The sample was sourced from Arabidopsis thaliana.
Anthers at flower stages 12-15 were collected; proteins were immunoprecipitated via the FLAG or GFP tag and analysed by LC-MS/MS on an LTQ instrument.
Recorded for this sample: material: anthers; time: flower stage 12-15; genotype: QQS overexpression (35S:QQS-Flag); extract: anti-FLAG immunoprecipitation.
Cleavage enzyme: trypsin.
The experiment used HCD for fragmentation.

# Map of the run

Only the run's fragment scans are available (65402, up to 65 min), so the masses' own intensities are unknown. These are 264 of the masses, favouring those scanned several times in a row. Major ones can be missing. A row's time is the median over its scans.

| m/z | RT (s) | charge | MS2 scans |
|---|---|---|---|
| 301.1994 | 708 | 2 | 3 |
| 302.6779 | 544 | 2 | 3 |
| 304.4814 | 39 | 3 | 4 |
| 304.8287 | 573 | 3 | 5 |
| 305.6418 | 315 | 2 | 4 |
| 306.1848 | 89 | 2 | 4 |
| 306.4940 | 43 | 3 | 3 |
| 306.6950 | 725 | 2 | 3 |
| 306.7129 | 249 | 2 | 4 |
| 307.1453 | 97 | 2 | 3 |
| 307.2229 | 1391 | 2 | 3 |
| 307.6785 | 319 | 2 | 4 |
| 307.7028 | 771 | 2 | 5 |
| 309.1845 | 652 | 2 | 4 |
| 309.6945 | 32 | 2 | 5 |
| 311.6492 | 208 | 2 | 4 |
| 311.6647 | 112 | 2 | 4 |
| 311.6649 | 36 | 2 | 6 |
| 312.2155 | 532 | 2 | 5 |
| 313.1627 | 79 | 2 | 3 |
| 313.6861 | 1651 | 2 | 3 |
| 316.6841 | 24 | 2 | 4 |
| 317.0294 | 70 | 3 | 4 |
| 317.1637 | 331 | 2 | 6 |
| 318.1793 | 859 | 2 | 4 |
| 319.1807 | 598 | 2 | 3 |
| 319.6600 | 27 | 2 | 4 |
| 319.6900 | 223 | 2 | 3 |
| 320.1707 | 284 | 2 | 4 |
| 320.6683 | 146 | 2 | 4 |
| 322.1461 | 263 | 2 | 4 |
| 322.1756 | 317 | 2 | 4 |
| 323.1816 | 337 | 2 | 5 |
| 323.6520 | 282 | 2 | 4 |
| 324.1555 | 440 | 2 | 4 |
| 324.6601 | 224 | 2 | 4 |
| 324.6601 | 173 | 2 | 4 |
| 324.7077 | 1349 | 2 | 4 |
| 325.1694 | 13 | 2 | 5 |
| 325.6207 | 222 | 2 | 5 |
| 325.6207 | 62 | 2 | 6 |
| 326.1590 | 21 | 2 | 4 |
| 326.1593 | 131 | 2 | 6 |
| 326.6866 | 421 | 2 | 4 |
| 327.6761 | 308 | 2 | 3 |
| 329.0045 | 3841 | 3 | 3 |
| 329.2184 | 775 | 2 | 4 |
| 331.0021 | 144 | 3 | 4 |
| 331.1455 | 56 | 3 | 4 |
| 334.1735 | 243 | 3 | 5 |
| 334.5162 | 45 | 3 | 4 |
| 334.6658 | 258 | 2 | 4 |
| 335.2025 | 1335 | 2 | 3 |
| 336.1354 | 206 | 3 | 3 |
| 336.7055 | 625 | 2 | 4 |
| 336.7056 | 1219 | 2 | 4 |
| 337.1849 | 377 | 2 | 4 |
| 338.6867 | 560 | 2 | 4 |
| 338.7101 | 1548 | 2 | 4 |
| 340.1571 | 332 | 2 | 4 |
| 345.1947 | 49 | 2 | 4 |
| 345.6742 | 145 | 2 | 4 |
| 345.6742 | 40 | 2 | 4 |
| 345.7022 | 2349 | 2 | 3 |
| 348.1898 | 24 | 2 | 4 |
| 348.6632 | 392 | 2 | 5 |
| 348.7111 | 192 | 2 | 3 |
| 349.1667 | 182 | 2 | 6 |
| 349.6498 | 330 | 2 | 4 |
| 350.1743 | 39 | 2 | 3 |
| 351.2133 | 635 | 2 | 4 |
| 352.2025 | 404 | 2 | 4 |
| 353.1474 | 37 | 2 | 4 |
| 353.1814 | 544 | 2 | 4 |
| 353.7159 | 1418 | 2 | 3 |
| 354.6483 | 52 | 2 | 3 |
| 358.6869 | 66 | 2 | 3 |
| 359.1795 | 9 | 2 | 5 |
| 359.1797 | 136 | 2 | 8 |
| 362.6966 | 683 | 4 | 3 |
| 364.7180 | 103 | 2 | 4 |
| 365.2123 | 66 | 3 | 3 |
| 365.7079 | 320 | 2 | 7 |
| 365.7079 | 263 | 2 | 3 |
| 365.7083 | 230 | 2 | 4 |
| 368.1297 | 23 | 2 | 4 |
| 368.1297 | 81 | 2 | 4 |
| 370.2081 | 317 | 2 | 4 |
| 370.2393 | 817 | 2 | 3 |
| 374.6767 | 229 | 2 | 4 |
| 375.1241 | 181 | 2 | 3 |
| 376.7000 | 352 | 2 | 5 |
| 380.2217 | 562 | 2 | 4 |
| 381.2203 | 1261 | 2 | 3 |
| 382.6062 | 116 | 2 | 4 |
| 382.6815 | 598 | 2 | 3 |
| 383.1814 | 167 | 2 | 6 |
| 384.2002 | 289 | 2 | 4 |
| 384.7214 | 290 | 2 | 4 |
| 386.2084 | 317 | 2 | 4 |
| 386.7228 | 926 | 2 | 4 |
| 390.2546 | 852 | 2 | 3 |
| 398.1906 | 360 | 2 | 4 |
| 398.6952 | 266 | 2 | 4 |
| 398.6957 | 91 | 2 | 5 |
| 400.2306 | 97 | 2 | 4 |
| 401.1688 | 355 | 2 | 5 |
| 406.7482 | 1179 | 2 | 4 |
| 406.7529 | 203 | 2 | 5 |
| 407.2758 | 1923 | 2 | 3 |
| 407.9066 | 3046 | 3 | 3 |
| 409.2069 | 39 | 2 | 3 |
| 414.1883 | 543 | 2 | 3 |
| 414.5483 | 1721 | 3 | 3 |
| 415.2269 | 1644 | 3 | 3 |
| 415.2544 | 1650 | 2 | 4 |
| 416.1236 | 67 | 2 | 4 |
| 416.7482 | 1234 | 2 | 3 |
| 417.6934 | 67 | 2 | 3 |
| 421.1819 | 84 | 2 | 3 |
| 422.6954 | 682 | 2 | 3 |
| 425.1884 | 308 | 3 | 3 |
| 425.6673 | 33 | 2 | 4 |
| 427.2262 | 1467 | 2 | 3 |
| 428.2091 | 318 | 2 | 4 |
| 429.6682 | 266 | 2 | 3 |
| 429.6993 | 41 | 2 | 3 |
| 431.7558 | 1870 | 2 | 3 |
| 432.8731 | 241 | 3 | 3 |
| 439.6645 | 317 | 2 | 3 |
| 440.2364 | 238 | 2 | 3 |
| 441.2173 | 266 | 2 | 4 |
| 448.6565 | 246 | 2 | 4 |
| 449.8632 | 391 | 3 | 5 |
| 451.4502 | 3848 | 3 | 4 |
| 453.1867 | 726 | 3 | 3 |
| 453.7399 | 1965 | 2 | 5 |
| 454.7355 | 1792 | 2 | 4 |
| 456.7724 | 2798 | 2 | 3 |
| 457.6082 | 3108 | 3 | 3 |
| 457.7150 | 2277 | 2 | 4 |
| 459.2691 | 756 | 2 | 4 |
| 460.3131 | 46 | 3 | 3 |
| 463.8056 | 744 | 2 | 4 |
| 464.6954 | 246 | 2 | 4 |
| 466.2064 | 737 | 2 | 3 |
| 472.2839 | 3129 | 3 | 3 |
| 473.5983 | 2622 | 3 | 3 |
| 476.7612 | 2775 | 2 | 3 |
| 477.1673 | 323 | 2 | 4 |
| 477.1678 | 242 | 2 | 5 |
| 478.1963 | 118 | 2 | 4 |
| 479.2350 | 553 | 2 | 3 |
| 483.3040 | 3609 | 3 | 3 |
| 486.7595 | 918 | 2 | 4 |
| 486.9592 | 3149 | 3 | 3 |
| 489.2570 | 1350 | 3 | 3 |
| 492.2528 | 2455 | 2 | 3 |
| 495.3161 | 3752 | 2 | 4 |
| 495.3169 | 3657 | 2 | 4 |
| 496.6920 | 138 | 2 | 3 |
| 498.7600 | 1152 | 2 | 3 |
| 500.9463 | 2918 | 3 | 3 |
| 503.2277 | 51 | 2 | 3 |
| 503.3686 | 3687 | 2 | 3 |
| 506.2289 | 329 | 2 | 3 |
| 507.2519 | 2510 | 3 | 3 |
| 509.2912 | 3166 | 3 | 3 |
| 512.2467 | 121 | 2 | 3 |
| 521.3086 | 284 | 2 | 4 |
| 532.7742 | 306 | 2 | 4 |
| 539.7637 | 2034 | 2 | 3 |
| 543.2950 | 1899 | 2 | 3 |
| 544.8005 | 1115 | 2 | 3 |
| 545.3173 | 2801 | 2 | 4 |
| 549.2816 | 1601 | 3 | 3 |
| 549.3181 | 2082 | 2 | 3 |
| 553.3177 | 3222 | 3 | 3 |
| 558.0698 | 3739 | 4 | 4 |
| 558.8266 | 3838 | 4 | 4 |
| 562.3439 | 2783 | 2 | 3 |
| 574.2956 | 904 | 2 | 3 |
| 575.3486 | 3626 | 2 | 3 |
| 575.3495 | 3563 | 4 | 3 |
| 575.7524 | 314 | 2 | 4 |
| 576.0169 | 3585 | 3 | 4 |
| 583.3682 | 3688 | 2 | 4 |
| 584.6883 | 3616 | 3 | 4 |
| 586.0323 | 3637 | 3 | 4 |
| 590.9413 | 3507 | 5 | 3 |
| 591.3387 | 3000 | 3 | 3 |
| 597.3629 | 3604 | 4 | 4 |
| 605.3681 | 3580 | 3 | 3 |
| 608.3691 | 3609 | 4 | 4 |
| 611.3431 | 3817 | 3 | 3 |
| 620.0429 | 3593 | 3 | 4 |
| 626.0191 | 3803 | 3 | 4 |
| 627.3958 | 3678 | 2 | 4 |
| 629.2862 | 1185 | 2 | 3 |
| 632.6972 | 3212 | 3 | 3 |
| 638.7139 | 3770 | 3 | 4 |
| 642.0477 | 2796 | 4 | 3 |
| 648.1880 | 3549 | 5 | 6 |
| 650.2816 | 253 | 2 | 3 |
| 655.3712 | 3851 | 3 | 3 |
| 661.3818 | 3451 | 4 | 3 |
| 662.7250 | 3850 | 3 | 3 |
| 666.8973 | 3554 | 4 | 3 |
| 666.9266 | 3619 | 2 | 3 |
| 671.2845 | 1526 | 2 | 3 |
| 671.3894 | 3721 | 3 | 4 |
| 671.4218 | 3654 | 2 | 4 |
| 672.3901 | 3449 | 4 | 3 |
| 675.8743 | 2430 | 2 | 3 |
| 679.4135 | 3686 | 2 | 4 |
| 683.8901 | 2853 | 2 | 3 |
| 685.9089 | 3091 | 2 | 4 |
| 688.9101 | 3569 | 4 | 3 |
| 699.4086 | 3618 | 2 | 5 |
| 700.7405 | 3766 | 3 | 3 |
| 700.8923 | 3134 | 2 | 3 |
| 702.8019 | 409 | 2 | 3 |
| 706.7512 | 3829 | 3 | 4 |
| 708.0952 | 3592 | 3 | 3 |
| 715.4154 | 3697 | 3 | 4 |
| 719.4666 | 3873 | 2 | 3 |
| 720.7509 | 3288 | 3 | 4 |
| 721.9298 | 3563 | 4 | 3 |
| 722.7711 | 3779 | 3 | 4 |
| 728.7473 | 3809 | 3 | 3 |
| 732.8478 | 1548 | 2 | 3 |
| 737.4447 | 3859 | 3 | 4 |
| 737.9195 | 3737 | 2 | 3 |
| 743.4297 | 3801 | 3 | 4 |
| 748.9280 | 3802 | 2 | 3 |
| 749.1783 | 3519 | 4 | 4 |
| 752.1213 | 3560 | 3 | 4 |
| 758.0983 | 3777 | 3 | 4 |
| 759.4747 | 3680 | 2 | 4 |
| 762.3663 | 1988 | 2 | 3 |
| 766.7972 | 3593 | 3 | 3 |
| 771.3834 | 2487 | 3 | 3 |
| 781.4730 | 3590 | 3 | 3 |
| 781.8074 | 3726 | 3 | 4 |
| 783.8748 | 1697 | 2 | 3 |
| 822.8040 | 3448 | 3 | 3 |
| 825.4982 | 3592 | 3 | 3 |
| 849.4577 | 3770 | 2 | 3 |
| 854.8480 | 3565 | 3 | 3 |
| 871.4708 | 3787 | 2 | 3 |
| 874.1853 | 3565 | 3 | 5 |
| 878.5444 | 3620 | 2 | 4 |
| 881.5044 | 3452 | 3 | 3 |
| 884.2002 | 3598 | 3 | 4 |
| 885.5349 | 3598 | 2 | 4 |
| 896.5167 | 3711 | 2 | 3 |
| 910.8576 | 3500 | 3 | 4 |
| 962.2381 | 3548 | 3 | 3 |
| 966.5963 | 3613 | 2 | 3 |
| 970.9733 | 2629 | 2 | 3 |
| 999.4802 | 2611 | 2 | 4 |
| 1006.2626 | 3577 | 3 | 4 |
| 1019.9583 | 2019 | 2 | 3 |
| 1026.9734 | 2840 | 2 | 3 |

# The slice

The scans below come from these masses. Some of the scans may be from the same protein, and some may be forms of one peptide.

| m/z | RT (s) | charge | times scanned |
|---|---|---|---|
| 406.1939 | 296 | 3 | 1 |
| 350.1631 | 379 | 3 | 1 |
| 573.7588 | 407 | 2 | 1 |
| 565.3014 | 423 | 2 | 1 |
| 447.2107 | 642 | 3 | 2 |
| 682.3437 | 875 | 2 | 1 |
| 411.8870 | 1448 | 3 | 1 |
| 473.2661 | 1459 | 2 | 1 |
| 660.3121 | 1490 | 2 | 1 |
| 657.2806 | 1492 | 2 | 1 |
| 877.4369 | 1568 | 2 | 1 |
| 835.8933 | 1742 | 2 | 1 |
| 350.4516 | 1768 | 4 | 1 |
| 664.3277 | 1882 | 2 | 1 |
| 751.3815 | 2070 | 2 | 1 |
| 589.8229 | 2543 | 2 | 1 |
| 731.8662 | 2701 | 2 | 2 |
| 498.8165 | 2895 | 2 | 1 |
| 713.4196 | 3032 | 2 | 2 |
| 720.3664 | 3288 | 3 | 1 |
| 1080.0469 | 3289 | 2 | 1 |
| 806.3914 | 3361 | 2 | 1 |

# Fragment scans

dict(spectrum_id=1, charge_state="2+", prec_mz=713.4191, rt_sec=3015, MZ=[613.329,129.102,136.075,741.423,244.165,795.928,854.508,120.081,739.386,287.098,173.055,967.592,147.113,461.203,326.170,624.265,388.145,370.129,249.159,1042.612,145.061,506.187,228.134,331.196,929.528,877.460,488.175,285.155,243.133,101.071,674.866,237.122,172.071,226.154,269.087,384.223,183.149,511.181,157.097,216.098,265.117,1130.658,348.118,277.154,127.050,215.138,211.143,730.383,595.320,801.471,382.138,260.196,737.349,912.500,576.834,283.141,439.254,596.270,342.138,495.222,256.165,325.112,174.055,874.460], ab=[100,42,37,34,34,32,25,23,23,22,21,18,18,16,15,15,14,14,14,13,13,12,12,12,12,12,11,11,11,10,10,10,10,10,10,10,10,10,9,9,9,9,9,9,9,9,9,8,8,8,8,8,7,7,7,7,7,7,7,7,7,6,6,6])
Best candidate: VGVQIQEDLALLK 95%
Labelled peaks: y(1) at 147.113 | y(2) at 260.196 | y(7) at 801.471 | y(8) at 929.528 | y(9) at 1042.612 | b(2) at 157.097 | b(3) at 256.165 | b(4) at 384.223 | y(8)-NH3 at 912.500 | y(10)-H2O++ at 576.834 | a(2) at 129.102 | immonium Q at 101.071

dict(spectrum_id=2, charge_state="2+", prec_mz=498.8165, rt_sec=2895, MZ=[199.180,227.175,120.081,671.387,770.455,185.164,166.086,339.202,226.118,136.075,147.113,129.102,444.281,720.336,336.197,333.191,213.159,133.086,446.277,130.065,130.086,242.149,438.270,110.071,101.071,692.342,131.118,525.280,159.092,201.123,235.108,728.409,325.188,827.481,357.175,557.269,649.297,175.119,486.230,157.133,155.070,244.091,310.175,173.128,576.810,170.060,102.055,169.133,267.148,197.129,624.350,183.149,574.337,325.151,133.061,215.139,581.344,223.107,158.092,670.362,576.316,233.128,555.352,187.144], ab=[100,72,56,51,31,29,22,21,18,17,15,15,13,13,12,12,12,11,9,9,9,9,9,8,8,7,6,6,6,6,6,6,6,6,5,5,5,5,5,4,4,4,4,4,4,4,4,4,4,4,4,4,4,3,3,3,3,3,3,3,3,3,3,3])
Best candidate: LIVPQIWK 99%
Labelled peaks: y(1) at 147.113 | y(2) at 333.191 | y(3) at 446.277 | y(4) at 574.337 | y(5) at 671.387 | y(5)++ at 336.197 | y(6) at 770.455 | b(2) at 227.175 | y(1)-H2O at 129.102 | y(1)-NH3 at 130.086 | a(2) at 199.180 | int VP-CO at 169.133 | int VP at 197.129 | int PQ at 226.118 | int QI at 242.149 | int VPQ at 325.188 | int PQI at 339.202 | int IVPQ at 438.270 | int PQIW at 525.280 | immonium Q at 101.071 | immonium W at 159.092
Apparently also in the isolation window: VLLQDVVFHPSLK (3+, m/z 498.96): b(2) at 213.159 | y(4) at 444.281 | y(5) at 581.344 | y(6) at 728.409 | y(7) at 827.481

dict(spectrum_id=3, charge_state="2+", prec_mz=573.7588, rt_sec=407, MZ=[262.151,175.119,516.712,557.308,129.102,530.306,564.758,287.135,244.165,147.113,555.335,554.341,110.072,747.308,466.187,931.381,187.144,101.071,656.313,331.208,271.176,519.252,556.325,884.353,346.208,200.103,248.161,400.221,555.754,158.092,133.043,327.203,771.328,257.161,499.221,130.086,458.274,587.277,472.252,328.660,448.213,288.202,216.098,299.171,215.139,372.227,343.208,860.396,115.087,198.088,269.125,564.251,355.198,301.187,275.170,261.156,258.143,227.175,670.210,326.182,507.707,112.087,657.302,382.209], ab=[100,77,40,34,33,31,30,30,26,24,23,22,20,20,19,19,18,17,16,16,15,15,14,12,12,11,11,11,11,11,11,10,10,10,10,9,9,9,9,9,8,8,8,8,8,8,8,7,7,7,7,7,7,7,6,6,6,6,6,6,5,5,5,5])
Best candidate: QSALC[+57.0215]DSHTK 90%
Labelled peaks: y(1) at 147.113 | y(2) at 248.161 | y(4) at 472.252 | y(5) at 587.277 | y(6) at 747.308 | y(7) at 860.396 | b(2) at 216.098 | b(3) at 287.135 | b(4) at 400.221 | y(1)-H2O at 129.102 | y(1)-NH3 at 130.086 | b(2)-H2O at 198.088 | b(3)-H2O at 269.125 | b(4)-H2O at 382.209 | a(1) at 101.071 | a(4) at 372.227 | precursor-H2O++ at 564.758 | immonium H at 110.072 | immonium C(cam) at 133.043

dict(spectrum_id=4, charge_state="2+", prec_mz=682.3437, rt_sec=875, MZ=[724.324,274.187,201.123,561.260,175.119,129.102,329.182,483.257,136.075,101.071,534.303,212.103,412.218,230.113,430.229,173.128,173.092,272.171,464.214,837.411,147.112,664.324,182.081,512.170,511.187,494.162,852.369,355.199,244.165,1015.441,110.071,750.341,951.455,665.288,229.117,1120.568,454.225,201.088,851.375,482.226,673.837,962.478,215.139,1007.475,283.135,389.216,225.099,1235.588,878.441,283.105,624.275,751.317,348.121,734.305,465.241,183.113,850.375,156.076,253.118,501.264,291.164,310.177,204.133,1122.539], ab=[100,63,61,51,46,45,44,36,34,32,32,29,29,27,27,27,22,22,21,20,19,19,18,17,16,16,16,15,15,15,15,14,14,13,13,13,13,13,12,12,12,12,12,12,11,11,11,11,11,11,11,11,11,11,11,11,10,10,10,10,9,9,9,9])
Best candidate: KDLEQTDYPVR 99%
Labelled peaks: y(1) at 175.119 | y(2) at 274.187 | y(4) at 534.303 | y(7) at 878.441 | y(8) at 1007.475 | y(9) at 1120.568 | y(10) at 1235.588 | precursor-NH3++ at 673.837 | immonium Q at 101.071 | immonium Y at 136.075
Apparently also in the isolation window: EGGGNNIYGDDVR (2+, m/z 683.31): y(3) at 389.216 | y(5) at 561.260 | y(6) at 724.324 | y(7) at 837.411 | y(8) at 951.455

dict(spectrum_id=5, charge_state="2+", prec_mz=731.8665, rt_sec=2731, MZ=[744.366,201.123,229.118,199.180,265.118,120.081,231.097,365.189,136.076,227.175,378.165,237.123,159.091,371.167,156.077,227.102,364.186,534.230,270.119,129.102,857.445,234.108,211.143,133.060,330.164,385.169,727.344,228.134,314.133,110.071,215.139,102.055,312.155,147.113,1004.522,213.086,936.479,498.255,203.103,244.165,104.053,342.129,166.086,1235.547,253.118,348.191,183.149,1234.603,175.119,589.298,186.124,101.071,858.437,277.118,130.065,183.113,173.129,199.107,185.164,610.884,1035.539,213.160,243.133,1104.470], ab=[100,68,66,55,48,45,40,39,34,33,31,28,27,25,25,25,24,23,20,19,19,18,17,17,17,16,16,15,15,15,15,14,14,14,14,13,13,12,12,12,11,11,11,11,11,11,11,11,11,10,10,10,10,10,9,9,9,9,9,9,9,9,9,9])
Best candidate: unknown

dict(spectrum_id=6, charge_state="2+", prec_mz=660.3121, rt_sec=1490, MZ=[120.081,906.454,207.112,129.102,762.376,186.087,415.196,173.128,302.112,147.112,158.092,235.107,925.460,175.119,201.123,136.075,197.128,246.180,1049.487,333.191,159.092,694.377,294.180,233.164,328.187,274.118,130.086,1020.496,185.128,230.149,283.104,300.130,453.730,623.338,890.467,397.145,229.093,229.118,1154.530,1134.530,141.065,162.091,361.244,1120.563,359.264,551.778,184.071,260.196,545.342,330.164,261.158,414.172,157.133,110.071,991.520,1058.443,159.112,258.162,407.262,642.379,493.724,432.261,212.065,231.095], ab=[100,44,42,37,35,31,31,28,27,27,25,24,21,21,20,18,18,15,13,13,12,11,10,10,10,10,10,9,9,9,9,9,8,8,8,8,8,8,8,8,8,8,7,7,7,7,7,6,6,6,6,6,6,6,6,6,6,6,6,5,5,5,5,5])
Best candidate: NANNPDASELFK 99%
Labelled peaks: y(1) at 147.112 | y(2) at 294.180 | y(3) at 407.262 | y(5) at 623.338 | y(6) at 694.377 | y(8) at 906.454 | y(8)++ at 453.730 | y(9) at 1020.496 | y(10) at 1134.530 | b(2) at 186.087 | b(3) at 300.130 | b(4) at 414.172 | y(1)-H2O at 129.102 | y(1)-NH3 at 130.086 | b(3)-NH3 at 283.104 | b(4)-NH3 at 397.145 | a(2) at 158.092 | int SEL at 330.164 | immonium F at 120.081

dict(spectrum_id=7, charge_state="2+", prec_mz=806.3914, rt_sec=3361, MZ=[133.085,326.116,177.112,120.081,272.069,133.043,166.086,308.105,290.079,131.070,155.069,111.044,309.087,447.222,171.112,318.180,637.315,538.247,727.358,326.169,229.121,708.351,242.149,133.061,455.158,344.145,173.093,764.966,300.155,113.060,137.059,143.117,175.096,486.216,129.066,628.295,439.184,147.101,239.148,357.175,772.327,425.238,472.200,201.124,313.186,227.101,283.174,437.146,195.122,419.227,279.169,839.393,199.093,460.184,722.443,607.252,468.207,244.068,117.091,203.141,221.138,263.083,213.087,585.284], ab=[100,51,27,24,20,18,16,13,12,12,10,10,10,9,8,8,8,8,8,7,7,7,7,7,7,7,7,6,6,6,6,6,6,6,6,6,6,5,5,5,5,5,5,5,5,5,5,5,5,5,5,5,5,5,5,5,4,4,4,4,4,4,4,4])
Best candidate: VEDAGIAALFGLEC[+57.0215]F 99%
Labelled peaks: y(1) at 166.086 | y(2) at 326.116 | y(3) at 455.158 | y(6) at 772.327 | b(2) at 229.121 | b(3) at 344.145 | b(5) at 472.200 | b(6) at 585.284 | b(8) at 727.358 | y(2)-H2O at 308.105 | y(3)-H2O at 437.146 | y(5)-H2O at 607.252 | a(2) at 201.124 | int AGI at 242.149 | int GLE at 300.155 | int AGIA at 313.186 | int LFG at 318.180 | int DAGI at 357.175 | int FGLE at 447.222 | int GLEC[+57.0215] at 460.184 | immonium F at 120.081 | immonium C(cam) at 133.043

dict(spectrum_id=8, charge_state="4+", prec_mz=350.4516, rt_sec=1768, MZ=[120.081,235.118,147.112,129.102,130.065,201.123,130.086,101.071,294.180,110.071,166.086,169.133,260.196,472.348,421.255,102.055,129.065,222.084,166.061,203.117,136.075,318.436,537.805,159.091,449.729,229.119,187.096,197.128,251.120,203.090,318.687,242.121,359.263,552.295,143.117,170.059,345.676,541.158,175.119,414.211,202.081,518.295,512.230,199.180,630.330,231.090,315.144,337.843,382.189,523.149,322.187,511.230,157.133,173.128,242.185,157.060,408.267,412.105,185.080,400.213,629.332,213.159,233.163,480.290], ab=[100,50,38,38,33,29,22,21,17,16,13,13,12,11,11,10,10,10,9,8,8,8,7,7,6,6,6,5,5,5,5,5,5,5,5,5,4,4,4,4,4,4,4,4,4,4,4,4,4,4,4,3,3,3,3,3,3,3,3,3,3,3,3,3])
Best candidate: GAPVDAGHLHALLK 90%
Labelled peaks: y(1) at 147.112 | y(2) at 260.196 | y(9)++ at 480.290 | y(10)++ at 537.805 | y(12)++++ at 318.436 | b(2) at 129.065 | y(1)-H2O at 129.102 | y(1)-NH3 at 130.086 | y(2)-H2O at 242.185 | a(2) at 101.071 | immonium H at 110.071 | y(12)++++ 13C at 318.687

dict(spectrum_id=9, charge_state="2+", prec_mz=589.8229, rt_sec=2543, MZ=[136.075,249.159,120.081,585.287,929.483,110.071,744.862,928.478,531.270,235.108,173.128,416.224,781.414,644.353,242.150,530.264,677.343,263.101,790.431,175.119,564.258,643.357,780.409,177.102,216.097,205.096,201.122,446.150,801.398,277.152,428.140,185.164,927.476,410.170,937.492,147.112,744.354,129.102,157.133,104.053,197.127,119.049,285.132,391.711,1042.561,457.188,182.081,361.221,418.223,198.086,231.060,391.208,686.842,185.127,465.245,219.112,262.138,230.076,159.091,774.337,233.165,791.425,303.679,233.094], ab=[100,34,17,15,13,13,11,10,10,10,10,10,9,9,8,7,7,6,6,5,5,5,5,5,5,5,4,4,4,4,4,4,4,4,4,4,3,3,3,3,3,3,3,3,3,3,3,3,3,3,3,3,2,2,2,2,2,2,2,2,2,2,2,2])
Best candidate: GALFLLSTNDK 85%
Labelled peaks: y(1) at 147.112 | y(2) at 262.138 | y(5) at 564.258 | y(6) at 677.343 | y(7) at 790.431 | y(8) at 937.492 | b(3) at 242.150 | y(1)-H2O at 129.102 | immonium F at 120.081

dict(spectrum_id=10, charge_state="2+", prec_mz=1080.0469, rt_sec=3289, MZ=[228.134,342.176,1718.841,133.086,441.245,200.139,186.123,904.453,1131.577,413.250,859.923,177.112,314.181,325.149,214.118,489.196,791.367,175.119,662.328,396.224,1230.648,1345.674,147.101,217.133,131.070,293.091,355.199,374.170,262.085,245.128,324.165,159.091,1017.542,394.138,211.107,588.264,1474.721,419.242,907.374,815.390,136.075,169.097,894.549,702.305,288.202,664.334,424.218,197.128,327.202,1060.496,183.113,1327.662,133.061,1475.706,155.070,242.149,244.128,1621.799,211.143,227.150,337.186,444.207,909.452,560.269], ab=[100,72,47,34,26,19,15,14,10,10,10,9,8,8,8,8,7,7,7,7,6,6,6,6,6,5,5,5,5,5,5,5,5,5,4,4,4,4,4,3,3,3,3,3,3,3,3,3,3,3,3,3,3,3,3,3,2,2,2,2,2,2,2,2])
Best candidate: NLNVPFEDVNILENEMLR 99%
Labelled peaks: y(1) at 175.119 | y(2) at 288.202 | y(3) at 419.242 | y(5) at 662.328 | y(6) at 791.367 | y(7) at 904.453 | y(8) at 1017.542 | y(9) at 1131.577 | y(10) at 1230.648 | y(11) at 1345.674 | y(12) at 1474.721 | y(13) at 1621.799 | y(14) at 1718.841 | y(14)++ at 859.923 | y(15)++ at 909.452 | b(2) at 228.134 | b(3) at 342.176 | b(4) at 441.245 | y(11)-H2O at 1327.662 | y(11)-H2O++ at 664.334 | b(2)-NH3 at 211.107 | b(3)-H2O at 324.165 | b(3)-NH3 at 325.149 | b(4)-NH3 at 424.218 | a(2) at 200.139 | a(3) at 314.181 | a(4) at 413.250 | int NV-CO at 186.123 | int VP at 197.128 | int NV at 214.118 | int PF-CO at 217.133 | int PF at 245.128 | int LNV at 327.202 | int PFE at 374.170 | int PFED at 489.196 | int PFEDV at 588.264 | int PFEDVN at 702.305

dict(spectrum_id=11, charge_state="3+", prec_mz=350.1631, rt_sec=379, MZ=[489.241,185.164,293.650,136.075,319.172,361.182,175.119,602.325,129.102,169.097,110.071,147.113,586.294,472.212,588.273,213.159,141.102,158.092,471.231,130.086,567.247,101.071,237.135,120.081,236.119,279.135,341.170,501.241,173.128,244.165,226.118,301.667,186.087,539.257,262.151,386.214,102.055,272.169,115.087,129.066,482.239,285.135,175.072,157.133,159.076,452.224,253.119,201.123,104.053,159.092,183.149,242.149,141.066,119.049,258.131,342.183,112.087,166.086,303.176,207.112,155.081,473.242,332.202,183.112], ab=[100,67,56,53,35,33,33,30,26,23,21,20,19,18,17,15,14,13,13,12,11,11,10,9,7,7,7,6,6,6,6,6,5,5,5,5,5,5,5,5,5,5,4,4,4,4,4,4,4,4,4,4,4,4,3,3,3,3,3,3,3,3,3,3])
Best candidate: VHESGGYGSR 90%
Labelled peaks: y(1) at 175.119 | y(2) at 262.151 | y(3) at 319.172 | y(4) at 482.239 | y(5) at 539.257 | b(2) at 237.135 | b(6) at 567.247 | y(1)-NH3 at 158.092 | immonium E at 102.055 | immonium H at 110.071 | immonium R-NH3 at 112.087 | immonium Y at 136.075

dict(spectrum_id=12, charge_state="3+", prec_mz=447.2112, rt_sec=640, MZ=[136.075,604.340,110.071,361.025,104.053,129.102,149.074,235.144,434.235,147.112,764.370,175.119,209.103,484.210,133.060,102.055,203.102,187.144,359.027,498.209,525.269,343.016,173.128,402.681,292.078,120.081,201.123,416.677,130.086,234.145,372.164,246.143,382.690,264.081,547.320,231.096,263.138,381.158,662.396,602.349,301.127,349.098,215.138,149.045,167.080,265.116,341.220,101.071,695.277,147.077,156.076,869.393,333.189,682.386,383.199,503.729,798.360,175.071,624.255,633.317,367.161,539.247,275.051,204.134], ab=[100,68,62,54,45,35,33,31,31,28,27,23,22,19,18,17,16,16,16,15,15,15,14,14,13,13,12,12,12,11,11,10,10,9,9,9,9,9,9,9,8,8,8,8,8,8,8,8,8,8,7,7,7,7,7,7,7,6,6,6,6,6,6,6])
Best candidate: VYAHAHDYHIN 90%
Labelled peaks: y(1) at 133.060 | y(2) at 246.143 | y(3) at 383.199 | y(6) at 798.360 | y(7) at 869.393 | y(8)++ at 503.729 | y(9)++ at 539.247 | b(2) at 263.138 | a(2) at 235.144 | int YAH at 372.164 | immonium H at 110.071 | immonium Y at 136.075

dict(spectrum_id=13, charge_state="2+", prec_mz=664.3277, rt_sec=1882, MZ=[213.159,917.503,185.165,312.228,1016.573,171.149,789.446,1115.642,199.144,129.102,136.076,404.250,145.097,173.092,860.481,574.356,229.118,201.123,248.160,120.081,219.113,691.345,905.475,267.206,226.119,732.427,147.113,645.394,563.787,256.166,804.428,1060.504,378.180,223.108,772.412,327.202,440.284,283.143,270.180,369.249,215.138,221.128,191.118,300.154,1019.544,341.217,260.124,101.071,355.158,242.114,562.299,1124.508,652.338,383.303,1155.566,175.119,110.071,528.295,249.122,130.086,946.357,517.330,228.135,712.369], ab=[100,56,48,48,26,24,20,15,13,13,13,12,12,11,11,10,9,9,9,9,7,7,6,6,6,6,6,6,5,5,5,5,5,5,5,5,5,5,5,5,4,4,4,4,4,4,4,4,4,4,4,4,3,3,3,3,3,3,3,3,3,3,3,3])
Best candidate: TASYTIEALC[+57.0215]AK 90%
Labelled peaks: y(1) at 147.113 | y(3) at 378.180 | y(5) at 562.299 | y(6) at 691.345 | y(7) at 804.428 | y(8) at 905.475 | y(10) at 1155.566 | b(2) at 173.092 | b(3) at 260.124 | y(1)-H2O at 129.102 | y(1)-NH3 at 130.086 | y(2)-NH3 at 201.123 | b(3)-H2O at 242.114 | a(2) at 145.097 | immonium Y at 136.076
Apparently also in the isolation window: IVVVGAGSAGLGVTK (2+, m/z 664.40): b(2) at 213.159 | y(2) at 248.160 | b(3) at 312.228 | y(4) at 404.250 | y(5) at 517.330 | y(6) at 574.356 | y(7) at 645.394 | y(8) at 732.427 | y(9) at 789.446 | y(10) at 860.481 | y(11) at 917.503 | y(12) at 1016.573 | y(13) at 1115.642

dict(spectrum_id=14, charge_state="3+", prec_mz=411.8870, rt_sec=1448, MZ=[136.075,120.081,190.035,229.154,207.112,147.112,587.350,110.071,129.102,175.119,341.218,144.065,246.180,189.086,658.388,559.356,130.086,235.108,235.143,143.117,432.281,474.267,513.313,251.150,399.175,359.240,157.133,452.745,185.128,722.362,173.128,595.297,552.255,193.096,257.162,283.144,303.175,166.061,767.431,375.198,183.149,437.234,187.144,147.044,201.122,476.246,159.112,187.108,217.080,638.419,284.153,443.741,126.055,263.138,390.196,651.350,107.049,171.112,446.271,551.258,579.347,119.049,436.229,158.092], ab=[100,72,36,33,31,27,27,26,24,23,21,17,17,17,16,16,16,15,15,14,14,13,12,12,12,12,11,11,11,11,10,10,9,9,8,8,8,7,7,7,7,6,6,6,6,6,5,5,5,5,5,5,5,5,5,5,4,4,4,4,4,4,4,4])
Best candidate: DTIHSTFSVVK 99%
Labelled peaks: y(1) at 147.112 | y(2) at 246.180 | y(3)++ at 173.128 | y(4) at 432.281 | y(5) at 579.347 | y(7) at 767.431 | y(8)++ at 452.745 | b(2) at 217.080 | y(1)-H2O at 129.102 | y(1)-NH3 at 130.086 | y(2)-NH3 at 229.154 | y(8)-H2O++ at 443.741 | a(2) at 189.086 | immonium H at 110.071 | immonium F at 120.081

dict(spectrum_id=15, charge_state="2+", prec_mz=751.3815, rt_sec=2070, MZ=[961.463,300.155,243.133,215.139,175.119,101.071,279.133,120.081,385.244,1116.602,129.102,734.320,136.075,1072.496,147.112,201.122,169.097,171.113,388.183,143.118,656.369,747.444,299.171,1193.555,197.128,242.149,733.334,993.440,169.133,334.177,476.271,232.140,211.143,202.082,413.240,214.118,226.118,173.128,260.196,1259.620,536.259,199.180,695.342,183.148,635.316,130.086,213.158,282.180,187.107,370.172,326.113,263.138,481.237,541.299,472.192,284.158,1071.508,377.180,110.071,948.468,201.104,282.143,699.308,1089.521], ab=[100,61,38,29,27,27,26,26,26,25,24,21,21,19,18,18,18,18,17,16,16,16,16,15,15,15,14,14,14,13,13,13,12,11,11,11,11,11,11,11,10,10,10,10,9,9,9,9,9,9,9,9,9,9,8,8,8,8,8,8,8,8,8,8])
Best candidate: LEGLQPC[+57.0215]EVSELK 99%
Labelled peaks: y(1) at 147.112 | y(2) at 260.196 | y(4) at 476.271 | y(8) at 961.463 | y(8)++ at 481.237 | y(9) at 1089.521 | y(11) at 1259.620 | b(2) at 243.133 | b(3) at 300.155 | b(4) at 413.240 | b(5) at 541.299 | y(1)-H2O at 129.102 | y(1)-NH3 at 130.086 | y(9)-H2O at 1071.508 | y(9)-NH3 at 1072.496 | y(9)-H2O++ at 536.259 | b(3)-H2O at 282.143 | a(2) at 215.139 | a(4) at 385.244 | int GLQ at 299.171 | immonium Q at 101.071

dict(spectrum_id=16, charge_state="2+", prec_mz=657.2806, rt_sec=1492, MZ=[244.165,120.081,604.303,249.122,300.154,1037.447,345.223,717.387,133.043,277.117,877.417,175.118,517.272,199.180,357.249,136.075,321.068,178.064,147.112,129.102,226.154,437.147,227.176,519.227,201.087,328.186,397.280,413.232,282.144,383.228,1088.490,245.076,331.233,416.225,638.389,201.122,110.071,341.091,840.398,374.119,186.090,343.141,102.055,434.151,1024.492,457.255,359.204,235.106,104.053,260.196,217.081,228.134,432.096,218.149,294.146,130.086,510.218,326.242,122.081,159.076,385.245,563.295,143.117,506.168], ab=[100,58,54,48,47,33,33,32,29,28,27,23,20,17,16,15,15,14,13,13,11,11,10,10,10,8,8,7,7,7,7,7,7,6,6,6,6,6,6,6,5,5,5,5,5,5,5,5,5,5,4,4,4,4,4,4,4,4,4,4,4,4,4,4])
Best candidate: FEC[+57.0215]C[+57.0215]LSGDGLR 90%
Labelled peaks: y(1) at 175.118 | y(3) at 345.223 | y(5) at 517.272 | y(6) at 604.303 | y(7) at 717.387 | y(8) at 877.417 | y(9) at 1037.447 | y(9)++ at 519.227 | b(2) at 277.117 | b(3) at 437.147 | y(6)-NH3++ at 294.146 | y(9)-H2O++ at 510.218 | a(2) at 249.122 | int LS at 201.122 | int C[+57.0215]C[+57.0215] at 321.068 | int C[+57.0215]C[+57.0215]L at 434.151 | immonium E at 102.055 | immonium F at 120.081 | immonium C(cam) at 133.043

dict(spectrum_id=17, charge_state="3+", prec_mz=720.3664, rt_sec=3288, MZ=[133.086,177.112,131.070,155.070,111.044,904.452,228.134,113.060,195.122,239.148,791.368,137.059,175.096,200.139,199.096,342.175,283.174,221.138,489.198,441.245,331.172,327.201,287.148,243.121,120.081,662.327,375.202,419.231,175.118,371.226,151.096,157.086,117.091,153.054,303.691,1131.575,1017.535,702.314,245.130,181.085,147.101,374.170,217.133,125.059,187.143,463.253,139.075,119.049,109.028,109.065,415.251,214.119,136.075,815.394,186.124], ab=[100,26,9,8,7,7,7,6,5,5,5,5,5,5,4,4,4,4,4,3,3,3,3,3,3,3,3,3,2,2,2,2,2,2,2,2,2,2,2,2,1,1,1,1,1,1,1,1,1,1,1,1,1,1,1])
Same neutral mass as scan 10, at another charge and at about the same time. Recurring here: scan 10's b(3), b(4), y(1), y(5), y(6), y(7), y(8) and y(9).
Best candidate: NLNVPFEDVNILENEMLR 90%
Labelled peaks: y(1) at 175.118 | y(5) at 662.327 | y(6) at 791.368 | y(7) at 904.452 | y(8) at 1017.535 | y(9) at 1131.575 | b(2) at 228.134 | b(3) at 342.175 | b(4) at 441.245 | a(2) at 200.139 | immonium F at 120.081

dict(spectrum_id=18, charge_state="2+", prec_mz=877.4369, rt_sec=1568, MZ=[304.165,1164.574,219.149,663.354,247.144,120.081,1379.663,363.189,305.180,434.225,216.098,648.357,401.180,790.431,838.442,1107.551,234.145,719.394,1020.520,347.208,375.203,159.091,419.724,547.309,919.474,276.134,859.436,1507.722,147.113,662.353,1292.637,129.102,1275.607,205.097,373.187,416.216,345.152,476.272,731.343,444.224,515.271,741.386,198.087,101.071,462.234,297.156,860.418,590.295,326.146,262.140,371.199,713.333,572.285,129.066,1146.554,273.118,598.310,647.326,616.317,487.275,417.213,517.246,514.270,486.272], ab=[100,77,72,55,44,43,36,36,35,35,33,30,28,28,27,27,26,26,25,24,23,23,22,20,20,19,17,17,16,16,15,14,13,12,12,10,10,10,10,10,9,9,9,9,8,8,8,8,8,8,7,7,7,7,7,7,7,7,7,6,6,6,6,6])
Best candidate: VFGASQGSTEAATLEASK 99%
Labelled peaks: y(1) at 147.113 | y(2) at 234.145 | y(3) at 305.180 | y(4) at 434.225 | y(5) at 547.309 | y(6) at 648.357 | y(7) at 719.394 | y(8) at 790.431 | y(9) at 919.474 | y(10) at 1020.520 | y(11) at 1107.551 | y(12) at 1164.574 | y(13) at 1292.637 | y(14) at 1379.663 | y(16) at 1507.722 | b(2) at 247.144 | b(3) at 304.165 | b(4) at 375.203 | b(5) at 462.234 | b(6) at 590.295 | y(1)-H2O at 129.102 | y(4)-H2O at 416.216 | y(12)-H2O at 1146.554 | y(13)-NH3 at 1275.607 | b(5)-H2O at 444.224 | b(6)-H2O at 572.285 | a(2) at 219.149 | a(4) at 347.208 | int GA at 129.066 | int SQ-H2O at 198.087 | int FG at 205.097 | int SQ at 216.098 | int SQG at 273.118 | int FGA at 276.134 | immonium Q at 101.071 | immonium F at 120.081

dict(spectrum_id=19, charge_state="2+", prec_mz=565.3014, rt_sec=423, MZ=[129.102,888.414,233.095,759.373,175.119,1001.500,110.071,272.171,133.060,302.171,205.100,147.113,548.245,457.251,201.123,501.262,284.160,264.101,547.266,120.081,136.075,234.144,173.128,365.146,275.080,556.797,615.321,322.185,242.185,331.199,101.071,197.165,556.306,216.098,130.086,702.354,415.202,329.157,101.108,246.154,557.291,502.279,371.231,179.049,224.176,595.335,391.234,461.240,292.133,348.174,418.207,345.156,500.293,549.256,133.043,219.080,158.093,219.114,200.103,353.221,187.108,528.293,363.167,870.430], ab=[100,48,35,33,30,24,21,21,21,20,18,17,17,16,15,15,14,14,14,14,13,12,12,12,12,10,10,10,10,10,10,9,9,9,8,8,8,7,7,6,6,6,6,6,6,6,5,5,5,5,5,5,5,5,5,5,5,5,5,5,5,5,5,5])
Best candidate: KLEGSSAPANR 99%
Labelled peaks: y(1) at 175.119 | y(4) at 457.251 | y(5) at 528.293 | y(6) at 615.321 | y(7) at 702.354 | y(8) at 759.373 | y(9) at 888.414 | y(10) at 1001.500 | b(2) at 242.185 | b(3) at 371.231 | y(1)-NH3 at 158.093 | b(2)-H2O at 224.176 | b(3)-H2O at 353.221 | a(1) at 101.108

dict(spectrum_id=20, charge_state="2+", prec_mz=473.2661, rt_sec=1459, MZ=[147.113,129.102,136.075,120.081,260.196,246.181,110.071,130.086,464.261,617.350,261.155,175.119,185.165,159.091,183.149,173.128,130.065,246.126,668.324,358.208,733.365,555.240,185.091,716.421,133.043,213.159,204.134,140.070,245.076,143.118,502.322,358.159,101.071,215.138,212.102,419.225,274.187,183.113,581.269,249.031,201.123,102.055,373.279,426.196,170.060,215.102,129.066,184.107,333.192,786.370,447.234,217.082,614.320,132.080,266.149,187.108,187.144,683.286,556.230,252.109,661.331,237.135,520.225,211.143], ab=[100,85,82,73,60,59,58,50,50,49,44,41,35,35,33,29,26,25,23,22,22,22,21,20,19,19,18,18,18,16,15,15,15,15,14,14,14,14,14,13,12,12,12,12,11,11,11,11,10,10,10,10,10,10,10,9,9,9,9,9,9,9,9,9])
Best candidate: QTVDELLK 99%
Labelled peaks: y(1) at 147.113 | y(2) at 260.196 | y(3) at 373.279 | y(4) at 502.322 | y(5) at 617.350 | y(6) at 716.421 | y(1)-H2O at 129.102 | y(1)-NH3 at 130.086 | b(2)-H2O at 212.102 | b(4)-H2O at 426.196 | b(5)-H2O at 555.240 | b(6)-H2O at 668.324 | a(1) at 101.071 | precursor-H2O++ at 464.261 | int DEL at 358.159 | immonium E at 102.055

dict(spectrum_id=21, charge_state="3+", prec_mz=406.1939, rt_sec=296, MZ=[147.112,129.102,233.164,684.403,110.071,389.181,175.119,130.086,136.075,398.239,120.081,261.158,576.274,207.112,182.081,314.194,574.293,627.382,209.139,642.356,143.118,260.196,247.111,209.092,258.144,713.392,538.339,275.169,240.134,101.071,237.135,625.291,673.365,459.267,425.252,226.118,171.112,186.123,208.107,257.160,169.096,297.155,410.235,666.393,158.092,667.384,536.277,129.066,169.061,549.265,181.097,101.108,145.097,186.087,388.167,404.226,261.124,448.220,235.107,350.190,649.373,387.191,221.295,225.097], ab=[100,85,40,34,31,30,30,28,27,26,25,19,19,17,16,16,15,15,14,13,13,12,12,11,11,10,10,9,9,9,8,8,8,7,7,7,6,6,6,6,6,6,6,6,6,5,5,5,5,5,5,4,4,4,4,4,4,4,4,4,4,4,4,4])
Best candidate: no reliable match

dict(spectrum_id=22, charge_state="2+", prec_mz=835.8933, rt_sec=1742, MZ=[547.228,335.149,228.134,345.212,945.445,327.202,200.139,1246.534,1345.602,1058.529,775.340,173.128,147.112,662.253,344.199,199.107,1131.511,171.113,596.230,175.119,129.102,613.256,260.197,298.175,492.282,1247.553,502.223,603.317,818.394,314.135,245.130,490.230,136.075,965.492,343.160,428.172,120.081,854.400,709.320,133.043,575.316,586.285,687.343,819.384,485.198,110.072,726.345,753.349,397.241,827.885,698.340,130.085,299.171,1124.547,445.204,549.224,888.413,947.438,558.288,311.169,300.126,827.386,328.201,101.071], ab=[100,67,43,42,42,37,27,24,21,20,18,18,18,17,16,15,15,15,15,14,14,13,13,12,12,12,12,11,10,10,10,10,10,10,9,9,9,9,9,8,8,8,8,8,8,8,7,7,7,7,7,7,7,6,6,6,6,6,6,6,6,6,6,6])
Best candidate: unknown

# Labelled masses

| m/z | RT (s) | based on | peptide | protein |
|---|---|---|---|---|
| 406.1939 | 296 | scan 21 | unlabelled | - |
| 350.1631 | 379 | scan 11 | VHESGGYGSR | At4g39280 |
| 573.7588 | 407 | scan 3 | QSALC[+57.0215]DSHTK | PP2AB2 |
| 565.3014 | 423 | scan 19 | KLEGSSAPANR | ATJ15 |
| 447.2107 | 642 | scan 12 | VYAHAHDYHIN | PP2AB2 (or a close relative) |
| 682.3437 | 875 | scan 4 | KDLEQTDYPVR | PP2AB2 |
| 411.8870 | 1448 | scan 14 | DTIHSTFSVVK | ATJ15 |
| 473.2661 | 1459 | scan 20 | QTVDELLK | ATJ15 |
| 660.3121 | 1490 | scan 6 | NANNPDASELFK | ATJ15 |
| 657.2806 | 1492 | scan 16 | FEC[+57.0215]C[+57.0215]LSGDGLR | PP2AB2 |
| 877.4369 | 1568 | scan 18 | VFGASQGSTEAATLEASK | PP2AB2 |
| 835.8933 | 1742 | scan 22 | unlabelled | - |
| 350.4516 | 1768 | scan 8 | GAPVDAGHLHALLK | At4g39280 |
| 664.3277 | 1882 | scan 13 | TASYTIEALC[+57.0215]AK | ATJ15 |
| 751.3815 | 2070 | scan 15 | LEGLQPC[+57.0215]EVSELK | ATJ15 |
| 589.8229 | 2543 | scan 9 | GALFLLSTNDK | PP2AB2 (or a close relative) |
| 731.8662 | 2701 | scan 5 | unlabelled | - |
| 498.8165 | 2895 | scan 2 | LIVPQIWK | At4g39280 |
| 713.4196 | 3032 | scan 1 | VGVQIQEDLALLK | RICE1 |
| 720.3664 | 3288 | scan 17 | NLNVPFEDVNILENEMLR | GRXS14 |
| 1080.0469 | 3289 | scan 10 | NLNVPFEDVNILENEMLR | GRXS14 |
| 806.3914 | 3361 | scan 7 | VEDAGIAALFGLEC[+57.0215]F | Copia-like retroelement pol polyprotein (O82209) |

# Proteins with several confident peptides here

- Scans 2, 8 and 11: 3 peptides of Phenylalanine--tRNA ligase alpha subunit, cytoplasmic (At4g39280, Q9T034). These scans cover residues 155-162, 205-218 and 288-297 of its 485 residues.
- Scans 3, 4, 9, 12, 16 and 18: 6 peptides of Serine/threonine protein phosphatase 2A 55 kDa regulatory subunit B beta isoform (PP2AB2, Q39247). These scans cover residues 76-86, 126-136, 216-226, 303-312, 391-401 and 413-430 of its 501 residues. 2 of the peptides could also come from a close relative.
- Scans 6, 13, 14, 15, 19 and 20: 6 peptides of Chaperone protein dnaJ 15 (ATJ15, Q9ZSY2). These scans cover residues 5-15, 49-60, 246-258, 274-285, 334-341 and 344-354 of its 410 residues.